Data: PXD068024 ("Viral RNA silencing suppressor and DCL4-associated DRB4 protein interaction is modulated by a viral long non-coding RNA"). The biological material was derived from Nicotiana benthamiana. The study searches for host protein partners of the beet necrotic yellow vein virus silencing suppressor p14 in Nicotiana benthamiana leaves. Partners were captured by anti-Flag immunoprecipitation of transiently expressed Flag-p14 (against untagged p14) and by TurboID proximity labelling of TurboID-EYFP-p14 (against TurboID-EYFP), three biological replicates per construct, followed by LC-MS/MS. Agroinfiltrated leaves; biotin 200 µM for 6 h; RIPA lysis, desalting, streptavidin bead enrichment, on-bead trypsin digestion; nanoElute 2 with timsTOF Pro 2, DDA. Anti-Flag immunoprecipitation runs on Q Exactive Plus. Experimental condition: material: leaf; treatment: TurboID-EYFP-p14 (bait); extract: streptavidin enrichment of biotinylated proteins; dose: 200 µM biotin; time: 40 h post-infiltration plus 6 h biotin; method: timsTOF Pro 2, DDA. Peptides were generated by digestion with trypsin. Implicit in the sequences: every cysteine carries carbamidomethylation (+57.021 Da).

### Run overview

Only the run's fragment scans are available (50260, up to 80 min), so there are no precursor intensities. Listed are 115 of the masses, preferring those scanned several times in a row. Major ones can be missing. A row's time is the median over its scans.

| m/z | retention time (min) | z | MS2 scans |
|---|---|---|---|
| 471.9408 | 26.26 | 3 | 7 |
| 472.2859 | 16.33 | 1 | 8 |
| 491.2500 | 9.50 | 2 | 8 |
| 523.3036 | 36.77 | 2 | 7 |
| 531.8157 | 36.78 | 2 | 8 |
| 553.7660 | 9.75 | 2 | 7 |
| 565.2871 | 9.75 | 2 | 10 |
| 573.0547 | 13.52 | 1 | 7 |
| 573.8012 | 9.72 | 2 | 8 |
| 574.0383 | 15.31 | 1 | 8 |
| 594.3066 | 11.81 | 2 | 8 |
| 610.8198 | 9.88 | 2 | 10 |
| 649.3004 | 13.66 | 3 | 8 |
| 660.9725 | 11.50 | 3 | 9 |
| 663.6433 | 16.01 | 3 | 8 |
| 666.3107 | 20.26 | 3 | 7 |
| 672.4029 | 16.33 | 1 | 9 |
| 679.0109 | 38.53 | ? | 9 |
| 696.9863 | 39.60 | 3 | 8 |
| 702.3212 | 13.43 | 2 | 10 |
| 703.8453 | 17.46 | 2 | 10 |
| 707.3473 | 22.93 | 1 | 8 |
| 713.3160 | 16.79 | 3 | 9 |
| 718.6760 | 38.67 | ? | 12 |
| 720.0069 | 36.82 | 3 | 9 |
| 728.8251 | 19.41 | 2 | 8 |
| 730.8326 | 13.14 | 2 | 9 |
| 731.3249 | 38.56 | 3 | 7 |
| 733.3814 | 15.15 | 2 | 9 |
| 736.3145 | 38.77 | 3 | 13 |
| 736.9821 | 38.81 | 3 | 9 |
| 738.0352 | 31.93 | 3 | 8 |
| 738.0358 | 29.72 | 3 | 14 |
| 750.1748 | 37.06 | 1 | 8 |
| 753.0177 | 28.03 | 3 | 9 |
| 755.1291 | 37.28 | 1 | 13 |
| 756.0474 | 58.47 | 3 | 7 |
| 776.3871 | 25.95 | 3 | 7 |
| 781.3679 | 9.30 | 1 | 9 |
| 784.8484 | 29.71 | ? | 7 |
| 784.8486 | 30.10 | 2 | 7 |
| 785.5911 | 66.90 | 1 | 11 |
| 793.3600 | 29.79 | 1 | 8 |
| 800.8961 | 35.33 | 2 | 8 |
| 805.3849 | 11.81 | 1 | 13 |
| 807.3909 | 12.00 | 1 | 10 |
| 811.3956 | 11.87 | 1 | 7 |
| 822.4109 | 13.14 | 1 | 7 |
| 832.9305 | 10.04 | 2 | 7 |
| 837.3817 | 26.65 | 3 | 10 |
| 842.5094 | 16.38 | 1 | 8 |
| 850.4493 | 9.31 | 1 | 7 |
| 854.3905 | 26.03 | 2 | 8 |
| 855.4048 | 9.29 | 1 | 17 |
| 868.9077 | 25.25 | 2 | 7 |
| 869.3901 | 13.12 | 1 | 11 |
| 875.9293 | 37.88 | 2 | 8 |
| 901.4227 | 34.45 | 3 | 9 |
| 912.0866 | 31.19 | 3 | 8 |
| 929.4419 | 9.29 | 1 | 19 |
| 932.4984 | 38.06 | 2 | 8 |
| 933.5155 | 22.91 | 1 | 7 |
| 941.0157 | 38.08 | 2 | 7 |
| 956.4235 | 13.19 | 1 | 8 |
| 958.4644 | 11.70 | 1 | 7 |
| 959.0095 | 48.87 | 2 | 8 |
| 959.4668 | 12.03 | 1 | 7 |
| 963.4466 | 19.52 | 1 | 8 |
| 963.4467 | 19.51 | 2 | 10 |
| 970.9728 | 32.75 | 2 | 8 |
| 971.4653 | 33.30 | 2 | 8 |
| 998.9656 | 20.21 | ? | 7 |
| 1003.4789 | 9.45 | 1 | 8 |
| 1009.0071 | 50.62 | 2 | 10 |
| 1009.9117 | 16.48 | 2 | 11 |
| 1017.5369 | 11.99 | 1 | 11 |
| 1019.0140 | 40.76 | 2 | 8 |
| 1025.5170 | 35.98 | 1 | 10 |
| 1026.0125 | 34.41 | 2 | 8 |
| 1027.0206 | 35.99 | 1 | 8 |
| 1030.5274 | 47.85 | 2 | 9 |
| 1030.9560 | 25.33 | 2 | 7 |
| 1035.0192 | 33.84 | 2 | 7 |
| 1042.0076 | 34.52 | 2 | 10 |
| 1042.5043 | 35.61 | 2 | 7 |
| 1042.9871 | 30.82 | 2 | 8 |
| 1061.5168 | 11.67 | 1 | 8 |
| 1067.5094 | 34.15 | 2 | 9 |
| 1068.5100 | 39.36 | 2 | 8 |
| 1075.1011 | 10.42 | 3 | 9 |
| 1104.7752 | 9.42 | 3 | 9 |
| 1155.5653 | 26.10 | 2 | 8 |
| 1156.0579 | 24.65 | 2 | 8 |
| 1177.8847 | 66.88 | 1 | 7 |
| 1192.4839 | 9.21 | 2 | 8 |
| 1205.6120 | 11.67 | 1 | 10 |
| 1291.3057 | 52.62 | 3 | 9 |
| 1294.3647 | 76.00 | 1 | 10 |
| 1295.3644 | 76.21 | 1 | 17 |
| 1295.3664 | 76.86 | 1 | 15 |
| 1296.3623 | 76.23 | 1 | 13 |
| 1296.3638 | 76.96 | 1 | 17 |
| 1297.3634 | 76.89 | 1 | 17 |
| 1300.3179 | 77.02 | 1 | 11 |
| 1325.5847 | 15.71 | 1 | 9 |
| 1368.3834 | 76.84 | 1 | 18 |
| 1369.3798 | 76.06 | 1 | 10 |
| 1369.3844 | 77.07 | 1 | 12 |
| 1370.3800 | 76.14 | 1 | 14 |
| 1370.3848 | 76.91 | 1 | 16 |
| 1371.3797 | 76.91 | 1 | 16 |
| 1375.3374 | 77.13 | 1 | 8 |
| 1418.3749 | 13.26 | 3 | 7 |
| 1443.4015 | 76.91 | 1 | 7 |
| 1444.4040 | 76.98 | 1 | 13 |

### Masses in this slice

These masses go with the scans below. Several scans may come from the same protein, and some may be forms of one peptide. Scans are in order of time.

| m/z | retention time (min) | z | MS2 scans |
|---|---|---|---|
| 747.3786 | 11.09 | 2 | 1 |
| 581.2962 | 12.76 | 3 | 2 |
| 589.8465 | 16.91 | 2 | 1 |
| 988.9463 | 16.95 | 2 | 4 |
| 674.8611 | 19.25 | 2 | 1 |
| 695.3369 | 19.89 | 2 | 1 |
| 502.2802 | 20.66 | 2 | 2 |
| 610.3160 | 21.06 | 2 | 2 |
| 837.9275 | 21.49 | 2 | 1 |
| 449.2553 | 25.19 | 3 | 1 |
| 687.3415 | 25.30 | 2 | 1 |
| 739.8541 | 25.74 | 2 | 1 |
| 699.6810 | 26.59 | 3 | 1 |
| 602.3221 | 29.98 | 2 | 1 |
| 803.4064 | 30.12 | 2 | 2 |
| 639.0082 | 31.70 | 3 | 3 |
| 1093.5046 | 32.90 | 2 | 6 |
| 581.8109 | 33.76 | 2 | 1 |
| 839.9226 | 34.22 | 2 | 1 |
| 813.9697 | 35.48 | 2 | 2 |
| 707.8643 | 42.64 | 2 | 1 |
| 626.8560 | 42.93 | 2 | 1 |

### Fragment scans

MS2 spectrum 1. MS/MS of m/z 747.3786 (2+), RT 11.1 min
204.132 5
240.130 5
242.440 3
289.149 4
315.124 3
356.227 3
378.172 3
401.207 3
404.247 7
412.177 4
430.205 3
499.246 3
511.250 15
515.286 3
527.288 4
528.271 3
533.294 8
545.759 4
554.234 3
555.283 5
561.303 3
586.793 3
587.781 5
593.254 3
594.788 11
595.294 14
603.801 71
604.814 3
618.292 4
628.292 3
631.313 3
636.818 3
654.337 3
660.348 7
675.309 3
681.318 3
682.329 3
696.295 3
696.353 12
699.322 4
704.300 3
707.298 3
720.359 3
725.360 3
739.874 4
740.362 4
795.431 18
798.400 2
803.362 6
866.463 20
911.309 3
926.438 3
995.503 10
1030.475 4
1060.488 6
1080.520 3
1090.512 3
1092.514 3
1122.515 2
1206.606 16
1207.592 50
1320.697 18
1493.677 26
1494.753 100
Leading candidate: SSLPNEAVYEKEK (secure)
Assigned peaks:
204.132 5 none
240.130 5 none
242.440 3 none
289.149 4 none
315.124 3 none
356.227 3 none
378.172 3 none
401.207 3 none
404.247 7 y3
412.177 4 none
430.205 3 none
499.246 3 b5
511.250 15 int(PNEAV)
515.286 3 y4-H2O
527.288 4 none
528.271 3 none
533.294 8 y4
545.759 4 none
554.234 3 none
555.283 5 y9++
561.303 3 none
586.793 3 none
587.781 5 none
593.254 3 none
594.788 11 y10-H2O++
595.294 14 y10-NH3++
603.801 71 y10++
604.814 3 none
618.292 4 none
628.292 3 b6
631.313 3 none
636.818 3 none
654.337 3 none
660.348 7 y11++
675.309 3 none
681.318 3 b7-H2O
682.329 3 none
696.295 3 none
696.353 12 y5
699.322 4 b7
704.300 3 none
707.298 3 none
720.359 3 none
725.360 3 none
739.874 4 none
740.362 4 none
795.431 18 y6
798.400 2 b8
803.362 6 none
866.463 20 y7
911.309 3 none
926.438 3 none
995.503 10 y8
1030.475 4 none
1060.488 6 none
1080.520 3 none
1090.512 3 b10
1092.514 3 y9-NH3
1122.515 2 none
1206.606 16 y10
1207.592 50 none
1320.697 18 none
1493.677 26 none
1494.753 100 none

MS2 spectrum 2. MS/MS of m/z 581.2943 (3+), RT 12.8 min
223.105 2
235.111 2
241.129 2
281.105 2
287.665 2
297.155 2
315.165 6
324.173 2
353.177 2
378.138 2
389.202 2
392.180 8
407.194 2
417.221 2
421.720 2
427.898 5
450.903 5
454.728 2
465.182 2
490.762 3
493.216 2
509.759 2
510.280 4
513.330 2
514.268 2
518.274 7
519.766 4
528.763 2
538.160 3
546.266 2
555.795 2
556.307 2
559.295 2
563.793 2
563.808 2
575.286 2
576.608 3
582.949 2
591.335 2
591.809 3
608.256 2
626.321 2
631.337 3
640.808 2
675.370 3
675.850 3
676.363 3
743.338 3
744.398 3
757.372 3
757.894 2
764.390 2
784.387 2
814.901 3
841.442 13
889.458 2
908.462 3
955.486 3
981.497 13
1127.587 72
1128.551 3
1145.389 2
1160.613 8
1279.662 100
Leading candidate: IDYAPGGINPPHTHPR (secure)
Assigned peaks:
223.105 2 none
235.111 2 none
241.129 2 none
281.105 2 none
287.665 2 none
297.155 2 none
315.165 6 y5-H2O++
324.173 2 y5++
353.177 2 none
378.138 2 none
389.202 2 none
392.180 8 b3
407.194 2 none
417.221 2 none
421.720 2 none
427.898 5 none
450.903 5 y13+++
454.728 2 none
465.182 2 none
490.762 3 none
493.216 2 none
509.759 2 none
510.280 4 y4
513.330 2 none
514.268 2 none
518.274 7 none
519.766 4 none
528.763 2 none
538.160 3 none
546.266 2 none
555.795 2 none
556.307 2 none
559.295 2 none
563.793 2 none
563.808 2 none
575.286 2 p-H2O+++
576.608 3 none
582.949 2 none
591.335 2 none
591.809 3 y11++
608.256 2 none
626.321 2 none
631.337 3 y12-H2O++
640.808 2 none
675.370 3 none
675.850 3 y13++
676.363 3 none
743.338 3 none
744.398 3 y6
757.372 3 none
757.894 2 none
764.390 2 none
784.387 2 b15++
814.901 3 y15++
841.442 13 y7
889.458 2 none
908.462 3 none
955.486 3 y8
981.497 13 none
1127.587 72 none
1128.551 3 none
1145.389 2 none
1160.613 8 none
1279.662 100 y12

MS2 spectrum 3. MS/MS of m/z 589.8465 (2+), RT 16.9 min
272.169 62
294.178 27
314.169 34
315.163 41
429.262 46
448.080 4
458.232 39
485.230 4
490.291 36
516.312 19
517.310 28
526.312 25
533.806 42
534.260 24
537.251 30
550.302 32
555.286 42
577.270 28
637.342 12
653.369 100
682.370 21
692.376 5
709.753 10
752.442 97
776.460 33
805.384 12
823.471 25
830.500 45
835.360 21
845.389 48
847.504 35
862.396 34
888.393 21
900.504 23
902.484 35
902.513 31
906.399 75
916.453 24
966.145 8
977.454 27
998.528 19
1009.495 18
Leading candidate: ILEAVHIAANK (secure)
Assigned peaks:
272.169 62 none
294.178 27 none
314.169 34 int(LEA)
315.163 41 y3-NH3
429.262 46 none
448.080 4 none
458.232 39 none
485.230 4 none
490.291 36 none
516.312 19 y5
517.310 28 none
526.312 25 none
533.806 42 none
534.260 24 none
537.251 30 none
550.302 32 none
555.286 42 none
577.270 28 none
637.342 12 none
653.369 100 y6
682.370 21 none
692.376 5 none
709.753 10 none
752.442 97 y7
776.460 33 b7
805.384 12 none
823.471 25 y8
830.500 45 none
835.360 21 none
845.389 48 none
847.504 35 b8
862.396 34 none
888.393 21 none
900.504 23 none
902.484 35 none
902.513 31 none
906.399 75 none
916.453 24 none
966.145 8 none
977.454 27 none
998.528 19 none
1009.495 18 none

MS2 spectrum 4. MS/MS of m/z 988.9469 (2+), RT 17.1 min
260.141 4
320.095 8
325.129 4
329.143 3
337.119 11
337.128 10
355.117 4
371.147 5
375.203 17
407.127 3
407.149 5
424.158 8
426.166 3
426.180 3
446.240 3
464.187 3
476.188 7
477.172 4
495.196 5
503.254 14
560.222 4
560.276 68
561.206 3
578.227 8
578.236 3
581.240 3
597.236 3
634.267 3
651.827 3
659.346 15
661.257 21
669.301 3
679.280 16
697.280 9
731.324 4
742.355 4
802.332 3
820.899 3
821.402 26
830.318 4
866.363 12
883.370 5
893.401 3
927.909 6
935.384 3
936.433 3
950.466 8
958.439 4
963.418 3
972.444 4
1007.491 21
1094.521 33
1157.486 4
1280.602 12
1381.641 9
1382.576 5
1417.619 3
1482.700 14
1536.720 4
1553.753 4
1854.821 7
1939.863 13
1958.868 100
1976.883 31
Leading candidate: unassigned

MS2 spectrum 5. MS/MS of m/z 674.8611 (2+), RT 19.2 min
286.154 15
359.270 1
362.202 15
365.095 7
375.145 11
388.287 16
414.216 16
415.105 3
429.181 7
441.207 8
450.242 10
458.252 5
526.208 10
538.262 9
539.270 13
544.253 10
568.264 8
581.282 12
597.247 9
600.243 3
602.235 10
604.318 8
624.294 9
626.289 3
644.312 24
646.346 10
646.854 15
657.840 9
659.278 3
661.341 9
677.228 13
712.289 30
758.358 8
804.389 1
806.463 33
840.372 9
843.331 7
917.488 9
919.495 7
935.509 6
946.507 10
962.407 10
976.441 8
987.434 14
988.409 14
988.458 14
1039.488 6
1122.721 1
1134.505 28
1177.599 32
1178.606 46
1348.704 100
Leading candidate: GLGWETTTDKLK (secure)
Assigned peaks:
286.154 15 none
359.270 1 none
362.202 15 none
365.095 7 none
375.145 11 none
388.287 16 y3
414.216 16 b4
415.105 3 none
429.181 7 none
441.207 8 none
450.242 10 none
458.252 5 none
526.208 10 none
538.262 9 none
539.270 13 none
544.253 10 none
568.264 8 none
581.282 12 y10-NH3++
597.247 9 none
600.243 3 none
602.235 10 none
604.318 8 none
624.294 9 none
626.289 3 b6-H2O
644.312 24 b6
646.346 10 y11++
646.854 15 none
657.840 9 none
659.278 3 none
661.341 9 none
677.228 13 none
712.289 30 none
758.358 8 none
804.389 1 none
806.463 33 y7
840.372 9 none
843.331 7 none
917.488 9 y8-H2O
919.495 7 none
935.509 6 y8
946.507 10 none
962.407 10 none
976.441 8 none
987.434 14 none
988.409 14 none
988.458 14 none
1039.488 6 none
1122.721 1 none
1134.505 28 none
1177.599 32 none
1178.606 46 y10
1348.704 100 p

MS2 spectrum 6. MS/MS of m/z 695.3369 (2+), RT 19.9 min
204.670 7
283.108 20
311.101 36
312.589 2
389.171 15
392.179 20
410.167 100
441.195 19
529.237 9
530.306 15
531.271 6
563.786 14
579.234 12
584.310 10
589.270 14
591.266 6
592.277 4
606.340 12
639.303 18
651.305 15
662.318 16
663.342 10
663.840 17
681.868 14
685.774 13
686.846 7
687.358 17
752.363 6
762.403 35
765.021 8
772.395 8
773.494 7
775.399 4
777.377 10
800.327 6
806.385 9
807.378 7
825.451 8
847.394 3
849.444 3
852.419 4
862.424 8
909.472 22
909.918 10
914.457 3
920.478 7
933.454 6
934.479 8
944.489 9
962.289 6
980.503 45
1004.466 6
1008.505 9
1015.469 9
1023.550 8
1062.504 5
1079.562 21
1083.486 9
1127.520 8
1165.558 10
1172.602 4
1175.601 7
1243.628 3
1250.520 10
Leading candidate: M[+15.9949]YVAFTGQSIEK (probable)
Assigned peaks:
204.670 7 none
283.108 20 a2
311.101 36 b2
312.589 2 none
389.171 15 none
392.179 20 none
410.167 100 b3
441.195 19 none
529.237 9 none
530.306 15 none
531.271 6 none
563.786 14 none
579.234 12 none
584.310 10 none
589.270 14 none
591.266 6 none
592.277 4 none
606.340 12 none
639.303 18 none
651.305 15 none
662.318 16 none
663.342 10 none
663.840 17 none
681.868 14 none
685.774 13 none
686.846 7 none
687.358 17 none
752.363 6 none
762.403 35 y7
765.021 8 none
772.395 8 none
773.494 7 none
775.399 4 none
777.377 10 none
800.327 6 none
806.385 9 none
807.378 7 none
825.451 8 none
847.394 3 none
849.444 3 none
852.419 4 none
862.424 8 none
909.472 22 y8
909.918 10 none
914.457 3 none
920.478 7 none
933.454 6 none
934.479 8 none
944.489 9 none
962.289 6 none
980.503 45 y9
1004.466 6 none
1008.505 9 none
1015.469 9 none
1023.550 8 none
1062.504 5 none
1079.562 21 y10
1083.486 9 none
1127.520 8 none
1165.558 10 none
1172.602 4 none
1175.601 7 none
1243.628 3 none
1250.520 10 none

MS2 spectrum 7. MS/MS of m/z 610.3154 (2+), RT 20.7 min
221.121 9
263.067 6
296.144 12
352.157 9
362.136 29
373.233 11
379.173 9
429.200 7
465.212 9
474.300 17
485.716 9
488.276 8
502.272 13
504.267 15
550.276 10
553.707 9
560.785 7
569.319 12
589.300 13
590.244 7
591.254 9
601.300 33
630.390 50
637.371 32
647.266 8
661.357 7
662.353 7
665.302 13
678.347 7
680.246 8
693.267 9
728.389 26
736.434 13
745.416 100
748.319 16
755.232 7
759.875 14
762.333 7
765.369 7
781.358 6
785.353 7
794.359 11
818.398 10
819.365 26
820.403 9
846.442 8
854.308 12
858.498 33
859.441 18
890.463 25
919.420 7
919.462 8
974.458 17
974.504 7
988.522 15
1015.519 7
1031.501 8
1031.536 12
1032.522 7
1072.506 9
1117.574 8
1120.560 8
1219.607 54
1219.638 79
Leading candidate: VDM[+15.9949]LDGVTVVR (secure)
Assigned peaks:
221.121 9 none
263.067 6 none
296.144 12 none
352.157 9 none
362.136 29 b3
373.233 11 none
379.173 9 none
429.200 7 none
465.212 9 none
474.300 17 y4
485.716 9 none
488.276 8 none
502.272 13 none
504.267 15 none
550.276 10 none
553.707 9 none
560.785 7 y10++
569.319 12 none
589.300 13 none
590.244 7 b5
591.254 9 none
601.300 33 none
630.390 50 y6
637.371 32 none
647.266 8 b6
661.357 7 none
662.353 7 none
665.302 13 none
678.347 7 none
680.246 8 none
693.267 9 none
728.389 26 y7-NH3
736.434 13 none
745.416 100 y7
748.319 16 none
755.232 7 none
759.875 14 none
762.333 7 none
765.369 7 none
781.358 6 none
785.353 7 none
794.359 11 none
818.398 10 none
819.365 26 none
820.403 9 none
846.442 8 none
854.308 12 none
858.498 33 y8
859.441 18 none
890.463 25 none
919.420 7 none
919.462 8 none
974.458 17 none
974.504 7 none
988.522 15 none
1015.519 7 none
1031.501 8 none
1031.536 12 none
1032.522 7 none
1072.506 9 none
1117.574 8 none
1120.560 8 y10
1219.607 54 none
1219.638 79 none

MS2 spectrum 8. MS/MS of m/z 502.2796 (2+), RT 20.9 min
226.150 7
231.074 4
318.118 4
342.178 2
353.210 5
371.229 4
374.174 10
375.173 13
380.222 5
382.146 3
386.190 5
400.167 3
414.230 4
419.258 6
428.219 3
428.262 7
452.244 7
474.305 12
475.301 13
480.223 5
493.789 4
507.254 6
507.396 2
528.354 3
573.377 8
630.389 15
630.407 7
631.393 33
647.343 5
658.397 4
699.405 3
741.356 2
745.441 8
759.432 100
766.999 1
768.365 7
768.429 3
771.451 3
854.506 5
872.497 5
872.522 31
Leading candidate: MLEGVTVVR (secure)
Assigned peaks:
226.150 7 none
231.074 4 none
318.118 4 none
342.178 2 none
353.210 5 none
371.229 4 none
374.174 10 b3
375.173 13 none
380.222 5 y7++
382.146 3 none
386.190 5 none
400.167 3 none
414.230 4 none
419.258 6 none
428.219 3 none
428.262 7 none
452.244 7 none
474.305 12 y4
475.301 13 none
480.223 5 none
493.789 4 none
507.254 6 none
507.396 2 none
528.354 3 none
573.377 8 y5
630.389 15 y6
630.407 7 none
631.393 33 none
647.343 5 none
658.397 4 none
699.405 3 none
741.356 2 none
745.441 8 none
759.432 100 y7
766.999 1 none
768.365 7 none
768.429 3 none
771.451 3 none
854.506 5 y8-H2O
872.497 5 none
872.522 31 y8

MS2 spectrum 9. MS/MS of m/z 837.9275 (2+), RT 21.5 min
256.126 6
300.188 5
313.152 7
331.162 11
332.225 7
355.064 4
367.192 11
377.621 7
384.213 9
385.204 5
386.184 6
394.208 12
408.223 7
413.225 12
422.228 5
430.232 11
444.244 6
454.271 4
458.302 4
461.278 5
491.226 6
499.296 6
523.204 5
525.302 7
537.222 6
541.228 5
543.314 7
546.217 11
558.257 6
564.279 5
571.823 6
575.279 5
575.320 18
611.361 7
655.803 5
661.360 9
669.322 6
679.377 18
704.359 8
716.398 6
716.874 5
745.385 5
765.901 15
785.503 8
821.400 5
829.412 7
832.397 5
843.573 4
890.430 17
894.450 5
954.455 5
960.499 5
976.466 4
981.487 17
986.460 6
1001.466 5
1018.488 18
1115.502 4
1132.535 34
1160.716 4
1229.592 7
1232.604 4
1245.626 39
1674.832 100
Leading candidate: GSVSVLNQWENEGKK (secure)
Assigned peaks:
256.126 6 none
300.188 5 none
313.152 7 b4-H2O
331.162 11 b4
332.225 7 y3
355.064 4 none
367.192 11 none
377.621 7 none
384.213 9 none
385.204 5 none
386.184 6 none
394.208 12 none
408.223 7 none
413.225 12 none
422.228 5 none
430.232 11 b5
444.244 6 y4-NH3
454.271 4 none
458.302 4 none
461.278 5 y4
491.226 6 none
499.296 6 none
523.204 5 none
525.302 7 b6-H2O
537.222 6 none
541.228 5 none
543.314 7 b6
546.217 11 none
558.257 6 y9-NH3++
564.279 5 none
571.823 6 none
575.279 5 none
575.320 18 y5
611.361 7 none
655.803 5 none
661.360 9 none
669.322 6 none
679.377 18 none
704.359 8 y6
716.398 6 none
716.874 5 none
745.385 5 none
765.901 15 y13++
785.503 8 none
821.400 5 none
829.412 7 p-NH3++
832.397 5 none
843.573 4 none
890.430 17 y7
894.450 5 none
954.455 5 b9-NH3
960.499 5 none
976.466 4 none
981.487 17 none
986.460 6 none
1001.466 5 y8-NH3
1018.488 18 y8
1115.502 4 y9-NH3
1132.535 34 y9
1160.716 4 none
1229.592 7 none
1232.604 4 none
1245.626 39 y10
1674.832 100 none

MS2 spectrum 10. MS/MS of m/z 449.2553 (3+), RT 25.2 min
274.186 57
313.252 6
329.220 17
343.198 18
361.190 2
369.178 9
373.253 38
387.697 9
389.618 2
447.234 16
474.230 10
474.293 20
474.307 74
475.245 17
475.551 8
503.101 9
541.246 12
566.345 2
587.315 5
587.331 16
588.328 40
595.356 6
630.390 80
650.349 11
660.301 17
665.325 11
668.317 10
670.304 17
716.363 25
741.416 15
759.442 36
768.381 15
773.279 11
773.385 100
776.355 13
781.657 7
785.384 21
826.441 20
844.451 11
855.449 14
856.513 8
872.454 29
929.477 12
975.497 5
Compared with scan 8, the neutral mass is about 342.20 Da heavier. The peaks in common include scan 8's y4, y6 and y7. Moved by the same mass: scan 8's b3 to 716.363 (b6 here).
Leading candidate: KVDMLEGVTVVR (secure)
Assigned peaks:
274.186 57 y2
313.252 6 none
329.220 17 none
343.198 18 b3
361.190 2 none
369.178 9 none
373.253 38 y3
387.697 9 none
389.618 2 none
447.234 16 none
474.230 10 b4
474.293 20 none
474.307 74 y4
475.245 17 none
475.551 8 none
503.101 9 none
541.246 12 none
566.345 2 none
587.315 5 b5
587.331 16 none
588.328 40 none
595.356 6 none
630.390 80 y6
650.349 11 none
660.301 17 none
665.325 11 none
668.317 10 none
670.304 17 none
716.363 25 b6
741.416 15 y7-H2O
759.442 36 y7
768.381 15 none
773.279 11 none
773.385 100 b7
776.355 13 none
781.657 7 none
785.384 21 none
826.441 20 none
844.451 11 none
855.449 14 none
856.513 8 none
872.454 29 b8
929.477 12 none
975.497 5 none

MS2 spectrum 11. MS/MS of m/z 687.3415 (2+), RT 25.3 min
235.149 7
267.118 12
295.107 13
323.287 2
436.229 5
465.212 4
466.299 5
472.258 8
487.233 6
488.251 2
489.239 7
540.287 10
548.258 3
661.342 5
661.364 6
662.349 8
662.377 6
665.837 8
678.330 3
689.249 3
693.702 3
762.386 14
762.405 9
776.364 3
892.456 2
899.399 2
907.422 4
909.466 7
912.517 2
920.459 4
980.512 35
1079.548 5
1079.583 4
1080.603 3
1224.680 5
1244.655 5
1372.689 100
Relative to scan 6, the neutral mass is about 15.99 Da lighter. Recurring here: that scan's y7, y8, y9 and y10. Shifted by that mass: that scan's b2 to 295.107.
Leading candidate: MYVAFTGQSIEK (probable)
Assigned peaks:
235.149 7 none
267.118 12 a2
295.107 13 b2
323.287 2 none
436.229 5 none
465.212 4 b4
466.299 5 none
472.258 8 none
487.233 6 none
488.251 2 none
489.239 7 none
540.287 10 y10++
548.258 3 none
661.342 5 y6
661.364 6 none
662.349 8 none
662.377 6 none
665.837 8 none
678.330 3 p-H2O++
689.249 3 none
693.702 3 none
762.386 14 none
762.405 9 y7
776.364 3 none
892.456 2 y8-NH3
899.399 2 none
907.422 4 none
909.466 7 y8
912.517 2 none
920.459 4 none
980.512 35 y9
1079.548 5 none
1079.583 4 y10
1080.603 3 none
1224.680 5 none
1244.655 5 none
1372.689 100 none

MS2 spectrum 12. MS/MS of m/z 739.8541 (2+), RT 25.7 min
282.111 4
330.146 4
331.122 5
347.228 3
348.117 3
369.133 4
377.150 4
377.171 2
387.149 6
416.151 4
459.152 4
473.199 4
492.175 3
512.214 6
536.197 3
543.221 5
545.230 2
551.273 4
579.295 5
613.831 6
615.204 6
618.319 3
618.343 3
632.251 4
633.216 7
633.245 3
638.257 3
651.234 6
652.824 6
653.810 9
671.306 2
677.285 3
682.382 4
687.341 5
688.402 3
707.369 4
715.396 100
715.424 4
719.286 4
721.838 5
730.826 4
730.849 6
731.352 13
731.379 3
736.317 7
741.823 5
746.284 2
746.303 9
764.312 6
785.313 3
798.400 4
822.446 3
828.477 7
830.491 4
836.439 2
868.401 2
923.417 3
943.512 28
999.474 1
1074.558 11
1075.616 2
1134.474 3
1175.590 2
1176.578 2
Leading candidate: SSETMDIPDGVSIK (secure)
Assigned peaks:
282.111 4 none
330.146 4 none
331.122 5 none
347.228 3 y3
348.117 3 none
369.133 4 none
377.150 4 none
377.171 2 none
387.149 6 b4-H2O
416.151 4 none
459.152 4 none
473.199 4 none
492.175 3 none
512.214 6 none
536.197 3 b5
543.221 5 none
545.230 2 none
551.273 4 none
579.295 5 y11-H2O++
613.831 6 none
615.204 6 none
618.319 3 none
618.343 3 y6
632.251 4 none
633.216 7 b6-H2O
633.245 3 none
638.257 3 none
651.234 6 b6
652.824 6 y12++
653.810 9 none
671.306 2 none
677.285 3 none
682.382 4 none
687.341 5 y13-H2O++
688.402 3 none
707.369 4 none
715.396 100 y7
715.424 4 none
719.286 4 none
721.838 5 none
730.826 4 none
730.849 6 p-H2O++
731.352 13 p-NH3++
731.379 3 none
736.317 7 a7
741.823 5 none
746.284 2 none
746.303 9 b7-H2O
764.312 6 b7
785.313 3 none
798.400 4 none
822.446 3 none
828.477 7 y8
830.491 4 none
836.439 2 none
868.401 2 none
923.417 3 none
943.512 28 y9
999.474 1 none
1074.558 11 y10
1075.616 2 none
1134.474 3 none
1175.590 2 y11
1176.578 2 none

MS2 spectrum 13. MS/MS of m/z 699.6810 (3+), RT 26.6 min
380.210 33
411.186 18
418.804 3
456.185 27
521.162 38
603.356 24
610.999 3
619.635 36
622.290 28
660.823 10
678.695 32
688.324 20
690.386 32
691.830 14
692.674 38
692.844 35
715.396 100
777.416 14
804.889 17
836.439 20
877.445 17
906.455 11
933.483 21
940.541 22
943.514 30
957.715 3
Leading candidate: M[+15.9949]KTILSSETM[+15.9949]DIPDGVSIK (probable)
Assigned peaks:
380.210 33 b7-H2O++
411.186 18 none
418.804 3 none
456.185 27 none
521.162 38 none
603.356 24 b5
610.999 3 none
619.635 36 none
622.290 28 none
660.823 10 y12++
678.695 32 none
688.324 20 none
690.386 32 b6
691.830 14 b12++
692.674 38 none
692.844 35 none
715.396 100 y7
777.416 14 b7
804.889 17 none
836.439 20 none
877.445 17 none
906.455 11 b8
933.483 21 none
940.541 22 none
943.514 30 y9
957.715 3 none

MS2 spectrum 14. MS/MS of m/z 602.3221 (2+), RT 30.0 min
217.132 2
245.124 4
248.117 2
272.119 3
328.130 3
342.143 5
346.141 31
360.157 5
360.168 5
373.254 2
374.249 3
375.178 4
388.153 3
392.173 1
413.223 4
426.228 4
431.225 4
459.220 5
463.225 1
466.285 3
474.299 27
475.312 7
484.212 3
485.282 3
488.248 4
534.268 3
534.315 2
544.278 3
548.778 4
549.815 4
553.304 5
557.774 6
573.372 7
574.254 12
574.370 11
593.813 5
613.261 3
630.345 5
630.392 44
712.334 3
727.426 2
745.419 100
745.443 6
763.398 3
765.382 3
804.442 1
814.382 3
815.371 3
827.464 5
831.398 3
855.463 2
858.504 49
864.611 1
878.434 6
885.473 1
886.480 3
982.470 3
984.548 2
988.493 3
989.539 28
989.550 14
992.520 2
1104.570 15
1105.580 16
Against scan 7, this peptide measures about 15.99 Da lighter. The peaks in common include that scan's y4, y6, y7 and y8. Moved by the same mass: scan 7's b3 to 346.141, b5 to 574.254, y10 to 1104.570.
Leading candidate: VDMLDGVTVVR (secure)
Assigned peaks:
217.132 2 none
245.124 4 none
248.117 2 none
272.119 3 none
328.130 3 b3-H2O
342.143 5 none
346.141 31 b3
360.157 5 int(DML)
360.168 5 none
373.254 2 y3
374.249 3 none
375.178 4 none
388.153 3 none
392.173 1 none
413.223 4 none
426.228 4 none
431.225 4 none
459.220 5 b4
463.225 1 none
466.285 3 none
474.299 27 y4
475.312 7 none
484.212 3 none
485.282 3 none
488.248 4 none
534.268 3 none
534.315 2 none
544.278 3 y10-NH3++
548.778 4 none
549.815 4 none
553.304 5 none
557.774 6 none
573.372 7 y5
574.254 12 b5
574.370 11 none
593.813 5 p-NH3++
613.261 3 b6-H2O
630.345 5 none
630.392 44 y6
712.334 3 b7-H2O
727.426 2 none
745.419 100 y7
745.443 6 none
763.398 3 none
765.382 3 none
804.442 1 none
814.382 3 none
815.371 3 none
827.464 5 none
831.398 3 b8
855.463 2 none
858.504 49 y8
864.611 1 none
878.434 6 none
885.473 1 none
886.480 3 none
982.470 3 none
984.548 2 none
988.493 3 none
989.539 28 none
989.550 14 y9
992.520 2 none
1104.570 15 y10
1105.580 16 y10 13C

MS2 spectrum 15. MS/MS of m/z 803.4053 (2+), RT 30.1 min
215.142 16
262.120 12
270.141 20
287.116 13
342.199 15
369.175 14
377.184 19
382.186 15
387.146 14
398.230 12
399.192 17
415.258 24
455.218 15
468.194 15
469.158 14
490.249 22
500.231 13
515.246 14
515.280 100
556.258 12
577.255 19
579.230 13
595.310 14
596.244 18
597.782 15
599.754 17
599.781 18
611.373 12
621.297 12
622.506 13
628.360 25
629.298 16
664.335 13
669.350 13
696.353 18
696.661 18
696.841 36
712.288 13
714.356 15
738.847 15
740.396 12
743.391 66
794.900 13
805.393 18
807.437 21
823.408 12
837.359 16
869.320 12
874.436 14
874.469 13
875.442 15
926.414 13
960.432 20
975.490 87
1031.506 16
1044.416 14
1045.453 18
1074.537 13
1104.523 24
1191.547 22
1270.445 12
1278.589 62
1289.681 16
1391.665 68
Leading candidate: TILSSETMDIPDGVK (secure)
Assigned peaks:
215.142 16 b2
262.120 12 none
270.141 20 none
287.116 13 none
342.199 15 none
369.175 14 int(PDGV)
377.184 19 none
382.186 15 none
387.146 14 none
398.230 12 none
399.192 17 none
415.258 24 b4
455.218 15 none
468.194 15 none
469.158 14 none
490.249 22 none
500.231 13 none
515.246 14 none
515.280 100 y5
556.258 12 none
577.255 19 none
579.230 13 none
595.310 14 none
596.244 18 none
597.782 15 none
599.754 17 none
599.781 18 none
611.373 12 none
621.297 12 none
622.506 13 none
628.360 25 y6
629.298 16 none
664.335 13 none
669.350 13 none
696.353 18 y13++
696.661 18 none
696.841 36 none
712.288 13 none
714.356 15 b7-H2O
738.847 15 none
740.396 12 none
743.391 66 y7
794.900 13 p-NH3++
805.393 18 none
807.437 21 none
823.408 12 none
837.359 16 none
869.320 12 none
874.436 14 y8
874.469 13 none
875.442 15 y8 13C
926.414 13 none
960.432 20 b9-H2O
975.490 87 y9
1031.506 16 none
1044.416 14 none
1045.453 18 none
1074.537 13 none
1104.523 24 y10
1191.547 22 y11
1270.445 12 none
1278.589 62 y12
1289.681 16 none
1391.665 68 y13

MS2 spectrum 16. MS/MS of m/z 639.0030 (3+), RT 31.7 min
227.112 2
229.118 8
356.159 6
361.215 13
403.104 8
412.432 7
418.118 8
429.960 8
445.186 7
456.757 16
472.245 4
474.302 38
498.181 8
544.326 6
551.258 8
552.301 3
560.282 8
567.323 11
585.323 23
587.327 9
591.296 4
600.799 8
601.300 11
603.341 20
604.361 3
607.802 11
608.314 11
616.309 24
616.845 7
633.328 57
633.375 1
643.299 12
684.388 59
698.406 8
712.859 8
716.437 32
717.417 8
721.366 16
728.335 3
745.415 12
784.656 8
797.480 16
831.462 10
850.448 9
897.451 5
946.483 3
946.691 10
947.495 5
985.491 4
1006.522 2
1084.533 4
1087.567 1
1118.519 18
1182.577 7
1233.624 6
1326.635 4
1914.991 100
Leading candidate: VKDELVLDGN[+0.9840]DIELVSR (secure)
Assigned peaks:
227.112 2 none
229.118 8 int(LD)
356.159 6 none
361.215 13 y3
403.104 8 none
412.432 7 none
418.118 8 none
429.960 8 none
445.186 7 none
456.757 16 b8++
472.245 4 b4
474.302 38 y4
498.181 8 none
544.326 6 none
551.258 8 y10-NH3++
552.301 3 none
560.282 8 none
567.323 11 b5-H2O
585.323 23 b5
587.327 9 none
591.296 4 b11-H2O++
600.799 8 none
601.300 11 none
603.341 20 y5
604.361 3 none
607.802 11 y11-NH3++
608.314 11 none
616.309 24 y11++
616.845 7 none
633.328 57 p-NH3+++
633.375 1 none
643.299 12 none
684.388 59 b6
698.406 8 y6-H2O
712.859 8 none
716.437 32 y6
717.417 8 none
721.366 16 b13++
728.335 3 none
745.415 12 none
784.656 8 none
797.480 16 b7
831.462 10 y7
850.448 9 none
897.451 5 none
946.483 3 y8
946.691 10 none
947.495 5 none
985.491 4 y9-H2O
1006.522 2 none
1084.533 4 b10
1087.567 1 none
1118.519 18 y10
1182.577 7 none
1233.624 6 none
1326.635 4 none
1914.991 100 p

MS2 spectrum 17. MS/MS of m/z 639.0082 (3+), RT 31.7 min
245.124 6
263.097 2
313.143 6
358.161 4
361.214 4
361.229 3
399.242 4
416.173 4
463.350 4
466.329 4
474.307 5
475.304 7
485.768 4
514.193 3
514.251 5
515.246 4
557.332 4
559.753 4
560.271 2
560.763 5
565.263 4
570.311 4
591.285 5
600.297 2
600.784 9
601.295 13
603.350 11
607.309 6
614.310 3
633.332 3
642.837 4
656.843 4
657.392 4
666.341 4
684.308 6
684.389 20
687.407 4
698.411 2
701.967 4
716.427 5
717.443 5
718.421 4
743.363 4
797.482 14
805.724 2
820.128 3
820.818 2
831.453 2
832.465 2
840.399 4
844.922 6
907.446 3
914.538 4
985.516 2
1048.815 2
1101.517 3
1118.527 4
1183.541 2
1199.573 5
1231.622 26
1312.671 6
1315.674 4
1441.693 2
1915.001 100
The same precursor as scan 16 and at about the same time. Shared peaks include that scan's b6, b7, y3, y4, y5, y6, y7 and y10.
Leading candidate: VKDELVLDGN[+0.9840]DIELVSR (probable)
Assigned peaks:
245.124 6 y2-NH3
263.097 2 none
313.143 6 none
358.161 4 int(DEL)
361.214 4 y3
361.229 3 none
399.242 4 b7++
416.173 4 none
463.350 4 none
466.329 4 none
474.307 5 y4
475.304 7 none
485.768 4 none
514.193 3 none
514.251 5 none
515.246 4 none
557.332 4 none
559.753 4 none
560.271 2 none
560.763 5 none
565.263 4 none
570.311 4 none
591.285 5 b11-H2O++
600.297 2 b11++
600.784 9 none
601.295 13 none
603.350 11 y5
607.309 6 y11-H2O++
614.310 3 none
633.332 3 p-NH3+++
642.837 4 none
656.843 4 b12++
657.392 4 none
666.341 4 none
684.308 6 none
684.389 20 b6
687.407 4 none
698.411 2 y6-H2O
701.967 4 none
716.427 5 y6
717.443 5 none
718.421 4 none
743.363 4 none
797.482 14 b7
805.724 2 none
820.128 3 none
820.818 2 none
831.453 2 y7
832.465 2 none
840.399 4 none
844.922 6 none
907.446 3 none
914.538 4 none
985.516 2 none
1048.815 2 none
1101.517 3 y10-NH3
1118.527 4 y10
1183.541 2 none
1199.573 5 b11
1231.622 26 y11
1312.671 6 b12
1315.674 4 none
1441.693 2 b13
1915.001 100 p

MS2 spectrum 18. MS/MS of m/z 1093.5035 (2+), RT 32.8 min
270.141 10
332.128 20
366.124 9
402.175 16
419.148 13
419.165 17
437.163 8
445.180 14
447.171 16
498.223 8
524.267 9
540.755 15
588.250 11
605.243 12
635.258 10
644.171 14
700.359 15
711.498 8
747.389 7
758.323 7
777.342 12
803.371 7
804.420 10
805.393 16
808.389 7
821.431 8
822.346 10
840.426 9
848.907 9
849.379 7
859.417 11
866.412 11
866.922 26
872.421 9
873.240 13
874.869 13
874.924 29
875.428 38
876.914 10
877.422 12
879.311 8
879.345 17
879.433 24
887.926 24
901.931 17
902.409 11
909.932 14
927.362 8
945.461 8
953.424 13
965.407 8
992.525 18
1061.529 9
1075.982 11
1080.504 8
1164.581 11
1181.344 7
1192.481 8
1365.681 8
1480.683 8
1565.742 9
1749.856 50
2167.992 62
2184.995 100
Leading candidate: unidentified

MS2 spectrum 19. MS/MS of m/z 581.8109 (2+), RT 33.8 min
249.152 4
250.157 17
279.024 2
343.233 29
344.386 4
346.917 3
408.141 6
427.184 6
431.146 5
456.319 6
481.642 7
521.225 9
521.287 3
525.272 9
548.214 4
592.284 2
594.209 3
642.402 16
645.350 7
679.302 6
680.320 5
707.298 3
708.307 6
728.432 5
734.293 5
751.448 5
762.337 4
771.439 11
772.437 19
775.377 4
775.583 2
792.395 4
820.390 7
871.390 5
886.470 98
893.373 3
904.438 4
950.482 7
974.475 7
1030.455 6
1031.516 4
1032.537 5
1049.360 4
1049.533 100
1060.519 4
Leading candidate: IYDEWLPVK (secure)
Assigned peaks:
249.152 4 none
250.157 17 none
279.024 2 none
343.233 29 y3
344.386 4 none
346.917 3 none
408.141 6 int(YDE)
427.184 6 none
431.146 5 none
456.319 6 y4
481.642 7 none
521.225 9 b4
521.287 3 none
525.272 9 y8++
548.214 4 none
592.284 2 none
594.209 3 none
642.402 16 y5
645.350 7 none
679.302 6 none
680.320 5 none
707.298 3 b5
708.307 6 none
728.432 5 none
734.293 5 none
751.448 5 none
762.337 4 none
771.439 11 y6
772.437 19 none
775.377 4 none
775.583 2 none
792.395 4 a6
820.390 7 b6
871.390 5 none
886.470 98 y7
893.373 3 none
904.438 4 none
950.482 7 none
974.475 7 none
1030.455 6 none
1031.516 4 y8-H2O
1032.537 5 none
1049.360 4 none
1049.533 100 y8
1060.519 4 none

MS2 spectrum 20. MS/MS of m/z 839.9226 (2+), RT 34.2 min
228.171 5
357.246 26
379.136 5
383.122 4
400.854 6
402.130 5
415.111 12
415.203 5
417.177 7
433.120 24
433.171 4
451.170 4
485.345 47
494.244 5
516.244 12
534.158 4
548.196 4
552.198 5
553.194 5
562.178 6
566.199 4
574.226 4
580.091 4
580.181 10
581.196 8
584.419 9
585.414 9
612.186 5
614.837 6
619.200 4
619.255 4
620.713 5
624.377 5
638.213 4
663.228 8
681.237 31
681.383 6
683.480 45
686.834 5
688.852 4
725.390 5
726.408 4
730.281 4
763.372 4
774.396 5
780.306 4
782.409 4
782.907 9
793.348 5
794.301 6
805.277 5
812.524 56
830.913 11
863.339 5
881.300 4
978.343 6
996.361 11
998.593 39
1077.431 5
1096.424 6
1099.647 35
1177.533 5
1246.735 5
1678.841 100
Leading candidate: DDSDFTWEVVKPLK (secure)
Assigned peaks:
228.171 5 int(VK)
357.246 26 y3
379.136 5 none
383.122 4 none
400.854 6 none
402.130 5 none
415.111 12 b4-H2O
415.203 5 none
417.177 7 int(TWE)
433.120 24 b4
433.171 4 none
451.170 4 none
485.345 47 y4
494.244 5 none
516.244 12 int(TWEV)
534.158 4 none
548.196 4 none
552.198 5 a5
553.194 5 none
562.178 6 b5-H2O
566.199 4 none
574.226 4 none
580.091 4 none
580.181 10 b5
581.196 8 none
584.419 9 y5
585.414 9 none
612.186 5 none
614.837 6 none
619.200 4 none
619.255 4 none
620.713 5 none
624.377 5 none
638.213 4 none
663.228 8 b6-H2O
681.237 31 b6
681.383 6 y11++
683.480 45 y6
686.834 5 none
688.852 4 none
725.390 5 none
726.408 4 none
730.281 4 none
763.372 4 none
774.396 5 none
780.306 4 none
782.409 4 y13++
782.907 9 none
793.348 5 none
794.301 6 none
805.277 5 none
812.524 56 y7
830.913 11 p-H2O++
863.339 5 none
881.300 4 none
978.343 6 b8-H2O
996.361 11 b8
998.593 39 y8
1077.431 5 b9-H2O
1096.424 6 none
1099.647 35 y9
1177.533 5 none
1246.735 5 y10
1678.841 100 p

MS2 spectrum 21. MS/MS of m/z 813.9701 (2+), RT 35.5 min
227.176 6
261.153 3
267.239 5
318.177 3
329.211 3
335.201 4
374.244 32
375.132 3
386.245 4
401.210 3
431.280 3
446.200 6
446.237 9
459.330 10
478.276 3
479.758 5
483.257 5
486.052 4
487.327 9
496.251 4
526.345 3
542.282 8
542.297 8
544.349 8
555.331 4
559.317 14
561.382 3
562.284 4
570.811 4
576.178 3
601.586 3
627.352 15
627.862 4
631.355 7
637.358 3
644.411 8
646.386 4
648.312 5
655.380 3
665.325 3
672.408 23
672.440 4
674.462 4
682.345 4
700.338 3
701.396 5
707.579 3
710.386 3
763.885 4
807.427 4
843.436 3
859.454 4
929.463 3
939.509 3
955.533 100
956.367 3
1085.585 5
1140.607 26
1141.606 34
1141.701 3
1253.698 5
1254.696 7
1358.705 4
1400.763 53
Leading candidate: IIFIGQPINSAVAQR (probable)
Assigned peaks:
227.176 6 b2
261.153 3 none
267.239 5 none
318.177 3 none
329.211 3 none
335.201 4 none
374.244 32 b3
375.132 3 none
386.245 4 none
401.210 3 none
431.280 3 none
446.200 6 none
446.237 9 int(FIGQ)
459.330 10 a4
478.276 3 y9++
479.758 5 none
483.257 5 int(PINSA)
486.052 4 none
487.327 9 b4
496.251 4 none
526.345 3 b5-H2O
542.282 8 none
542.297 8 y10++
544.349 8 b5
555.331 4 none
559.317 14 none
561.382 3 none
562.284 4 none
570.811 4 y11++
576.178 3 none
601.586 3 none
627.352 15 y12++
627.862 4 none
631.355 7 y6
637.358 3 none
644.411 8 a6
646.386 4 none
648.312 5 none
655.380 3 b6-NH3
665.325 3 none
672.408 23 b6
672.440 4 none
674.462 4 none
682.345 4 none
700.338 3 none
701.396 5 none
707.579 3 none
710.386 3 none
763.885 4 none
807.427 4 none
843.436 3 none
859.454 4 none
929.463 3 none
939.509 3 none
955.533 100 y9
956.367 3 none
1085.585 5 none
1140.607 26 y11
1141.606 34 y11 13C
1141.701 3 none
1253.698 5 y12
1254.696 7 y12 13C
1358.705 4 none
1400.763 53 y13

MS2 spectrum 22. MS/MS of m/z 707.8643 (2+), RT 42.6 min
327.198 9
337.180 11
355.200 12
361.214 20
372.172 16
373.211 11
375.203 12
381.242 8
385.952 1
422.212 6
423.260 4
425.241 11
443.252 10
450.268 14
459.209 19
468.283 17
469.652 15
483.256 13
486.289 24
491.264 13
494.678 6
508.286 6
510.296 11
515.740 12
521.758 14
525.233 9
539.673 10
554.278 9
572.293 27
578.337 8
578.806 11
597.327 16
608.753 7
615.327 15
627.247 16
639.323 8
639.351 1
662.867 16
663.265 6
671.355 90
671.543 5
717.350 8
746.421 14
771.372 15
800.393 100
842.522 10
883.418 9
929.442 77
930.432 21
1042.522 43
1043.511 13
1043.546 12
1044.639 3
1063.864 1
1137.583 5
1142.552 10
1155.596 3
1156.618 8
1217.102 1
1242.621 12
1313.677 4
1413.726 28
Leading candidate: TASLLEEYFSVR (secure)
Assigned peaks:
327.198 9 none
337.180 11 none
355.200 12 b4-H2O
361.214 20 y3
372.172 16 int(LEE)
373.211 11 b4
375.203 12 none
381.242 8 none
385.952 1 none
422.212 6 none
423.260 4 none
425.241 11 none
443.252 10 int(SLLE)
450.268 14 none
459.209 19 none
468.283 17 b5-H2O
469.652 15 none
483.256 13 none
486.289 24 b5
491.264 13 y4-NH3
494.678 6 none
508.286 6 y4
510.296 11 none
515.740 12 none
521.758 14 y8++
525.233 9 none
539.673 10 none
554.278 9 none
572.293 27 none
578.337 8 none
578.806 11 none
597.327 16 b6-H2O
608.753 7 none
615.327 15 b6
627.247 16 none
639.323 8 none
639.351 1 none
662.867 16 none
663.265 6 none
671.355 90 y5
671.543 5 none
717.350 8 none
746.421 14 none
771.372 15 none
800.393 100 y6
842.522 10 none
883.418 9 none
929.442 77 y7
930.432 21 none
1042.522 43 y8
1043.511 13 none
1043.546 12 none
1044.639 3 none
1063.864 1 none
1137.583 5 y9-H2O
1142.552 10 none
1155.596 3 y9
1156.618 8 none
1217.102 1 none
1242.621 12 y10
1313.677 4 y11
1413.726 28 none

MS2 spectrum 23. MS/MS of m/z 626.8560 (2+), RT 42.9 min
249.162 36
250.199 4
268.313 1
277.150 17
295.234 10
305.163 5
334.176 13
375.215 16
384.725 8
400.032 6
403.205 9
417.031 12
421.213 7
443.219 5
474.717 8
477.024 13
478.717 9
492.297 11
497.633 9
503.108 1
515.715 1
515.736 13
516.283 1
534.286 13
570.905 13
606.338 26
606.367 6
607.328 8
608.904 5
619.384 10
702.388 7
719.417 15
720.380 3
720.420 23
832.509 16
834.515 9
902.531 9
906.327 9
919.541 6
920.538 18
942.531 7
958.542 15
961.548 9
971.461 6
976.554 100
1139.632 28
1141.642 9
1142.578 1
Leading candidate: IYGSLLNAFVR (secure)
Assigned peaks:
249.162 36 a2
250.199 4 none
268.313 1 none
277.150 17 b2
295.234 10 none
305.163 5 none
334.176 13 b3
375.215 16 none
384.725 8 none
400.032 6 none
403.205 9 b4-H2O
417.031 12 none
421.213 7 b4
443.219 5 none
474.717 8 none
477.024 13 none
478.717 9 none
492.297 11 y4
497.633 9 none
503.108 1 none
515.715 1 none
515.736 13 none
516.283 1 b5-H2O
534.286 13 b5
570.905 13 none
606.338 26 y5
606.367 6 none
607.328 8 none
608.904 5 none
619.384 10 none
702.388 7 y6-NH3
719.417 15 y6
720.380 3 none
720.420 23 none
832.509 16 y7
834.515 9 none
902.531 9 none
906.327 9 none
919.541 6 y8
920.538 18 none
942.531 7 none
958.542 15 y9-H2O
961.548 9 none
971.461 6 none
976.554 100 y9
1139.632 28 y10
1141.642 9 none
1142.578 1 none

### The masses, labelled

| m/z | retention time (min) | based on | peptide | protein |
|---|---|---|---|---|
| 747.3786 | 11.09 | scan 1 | SSLPNEAVYEKEK | Serine hydroxymethyltransferase (A0A1U7YG19) |
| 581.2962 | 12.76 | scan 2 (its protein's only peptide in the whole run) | IDYAPGGINPPHTHPR | Germin-like protein (A0A1U7UYX8) (rests on one peptide) |
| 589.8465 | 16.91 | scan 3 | ILEAVHIAANK | a variant or close relative of Serine hydroxymethyltransferase (A0A1U7YG19) |
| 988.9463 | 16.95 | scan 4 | unassigned | - |
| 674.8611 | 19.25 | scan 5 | GLGWETTTDKLK | UBP1-associated protein 2C-like (A0A1U7Y1K6) |
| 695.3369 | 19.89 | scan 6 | M[+15.9949]YVAFTGQSIEK | ATP-dependent Clp protease proteolytic subunit (A0A1U7YB67) |
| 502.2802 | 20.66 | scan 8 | MLEGVTVVR | a variant or close relative of 60S ribosomal protein L9-1 (A0A1U7YNN3) |
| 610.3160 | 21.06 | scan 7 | VDM[+15.9949]LDGVTVVR | 60S ribosomal protein L9-1 (A0A1U7YNN3) |
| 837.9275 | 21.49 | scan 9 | GSVSVLNQWENEGKK | Pentatricopeptide repeat-containing protein At1g02150 (A0A1U7W622) |
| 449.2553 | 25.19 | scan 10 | KVDMLEGVTVVR | a variant or close relative of 60S ribosomal protein L9-1 (A0A1U7YNN3) |
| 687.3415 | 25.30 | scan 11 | MYVAFTGQSIEK | ATP-dependent Clp protease proteolytic subunit (A0A1U7YB67) |
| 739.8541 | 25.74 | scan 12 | SSETMDIPDGVSIK | 60S ribosomal protein L9-1 (A0A1U7YNN3) |
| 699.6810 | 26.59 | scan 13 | M[+15.9949]KTILSSETM[+15.9949]DIPDGVSIK | 60S ribosomal protein L9-1 (A0A1U7YNN3) |
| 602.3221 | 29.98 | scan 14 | VDMLDGVTVVR | 60S ribosomal protein L9-1 (A0A1U7YNN3) |
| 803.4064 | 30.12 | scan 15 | TILSSETMDIPDGVK | a variant or close relative of 60S ribosomal protein L9-1 (A0A1U7YNN3) |
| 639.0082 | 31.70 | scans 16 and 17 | VKDELVLDGN[+0.9840]DIELVSR | 60S ribosomal protein L9-1 (A0A1U7YNN3) |
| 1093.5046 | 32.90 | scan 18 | unassigned | - |
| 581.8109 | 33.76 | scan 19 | IYDEWLPVK | Pentatricopeptide repeat-containing protein At1g02150 (A0A1U7W622) |
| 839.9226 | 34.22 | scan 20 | DDSDFTWEVVKPLK | a variant or close relative of S-adenosylmethionine synthase (A0A1U7XUI2) |
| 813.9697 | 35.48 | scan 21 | IIFIGQPINSAVAQR | ATP-dependent Clp protease proteolytic subunit (A0A1U7YB67) |
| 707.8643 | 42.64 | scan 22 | TASLLEEYFSVR | Eukaryotic translation initiation factor-like (A0A1S3Y3A2) |
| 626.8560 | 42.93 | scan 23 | IYGSLLNAFVR | Pentatricopeptide repeat-containing protein At1g02150 (A0A1U7W622) |

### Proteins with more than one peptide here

- Scans 1 and 3: 2 peptides of Serine hydroxymethyltransferase (LOC104246713, A0A1U7YG19, Nicotiana sylvestris) or of its close relatives.
- Scans 6, 11 and 21: 2 peptides of ATP-dependent Clp protease proteolytic subunit (LOC104242665, A0A1U7YB67, Nicotiana sylvestris). These scans cover residues 109-123 and 233-244 of its 274 residues.
- Scans 7, 8, 10, 12, 13, 14, 15, 16 and 17: 7 peptides of 60S ribosomal protein L9-1 (LOC104248939, A0A1U7YNN3, Nicotiana sylvestris) or of its close relatives.
- Scans 9, 19 and 23: 3 peptides of Pentatricopeptide repeat-containing protein At1g02150 (LOC104224171, A0A1U7W622, Nicotiana sylvestris). These scans cover residues 89-103, 178-188 and 374-382 of its 538 residues.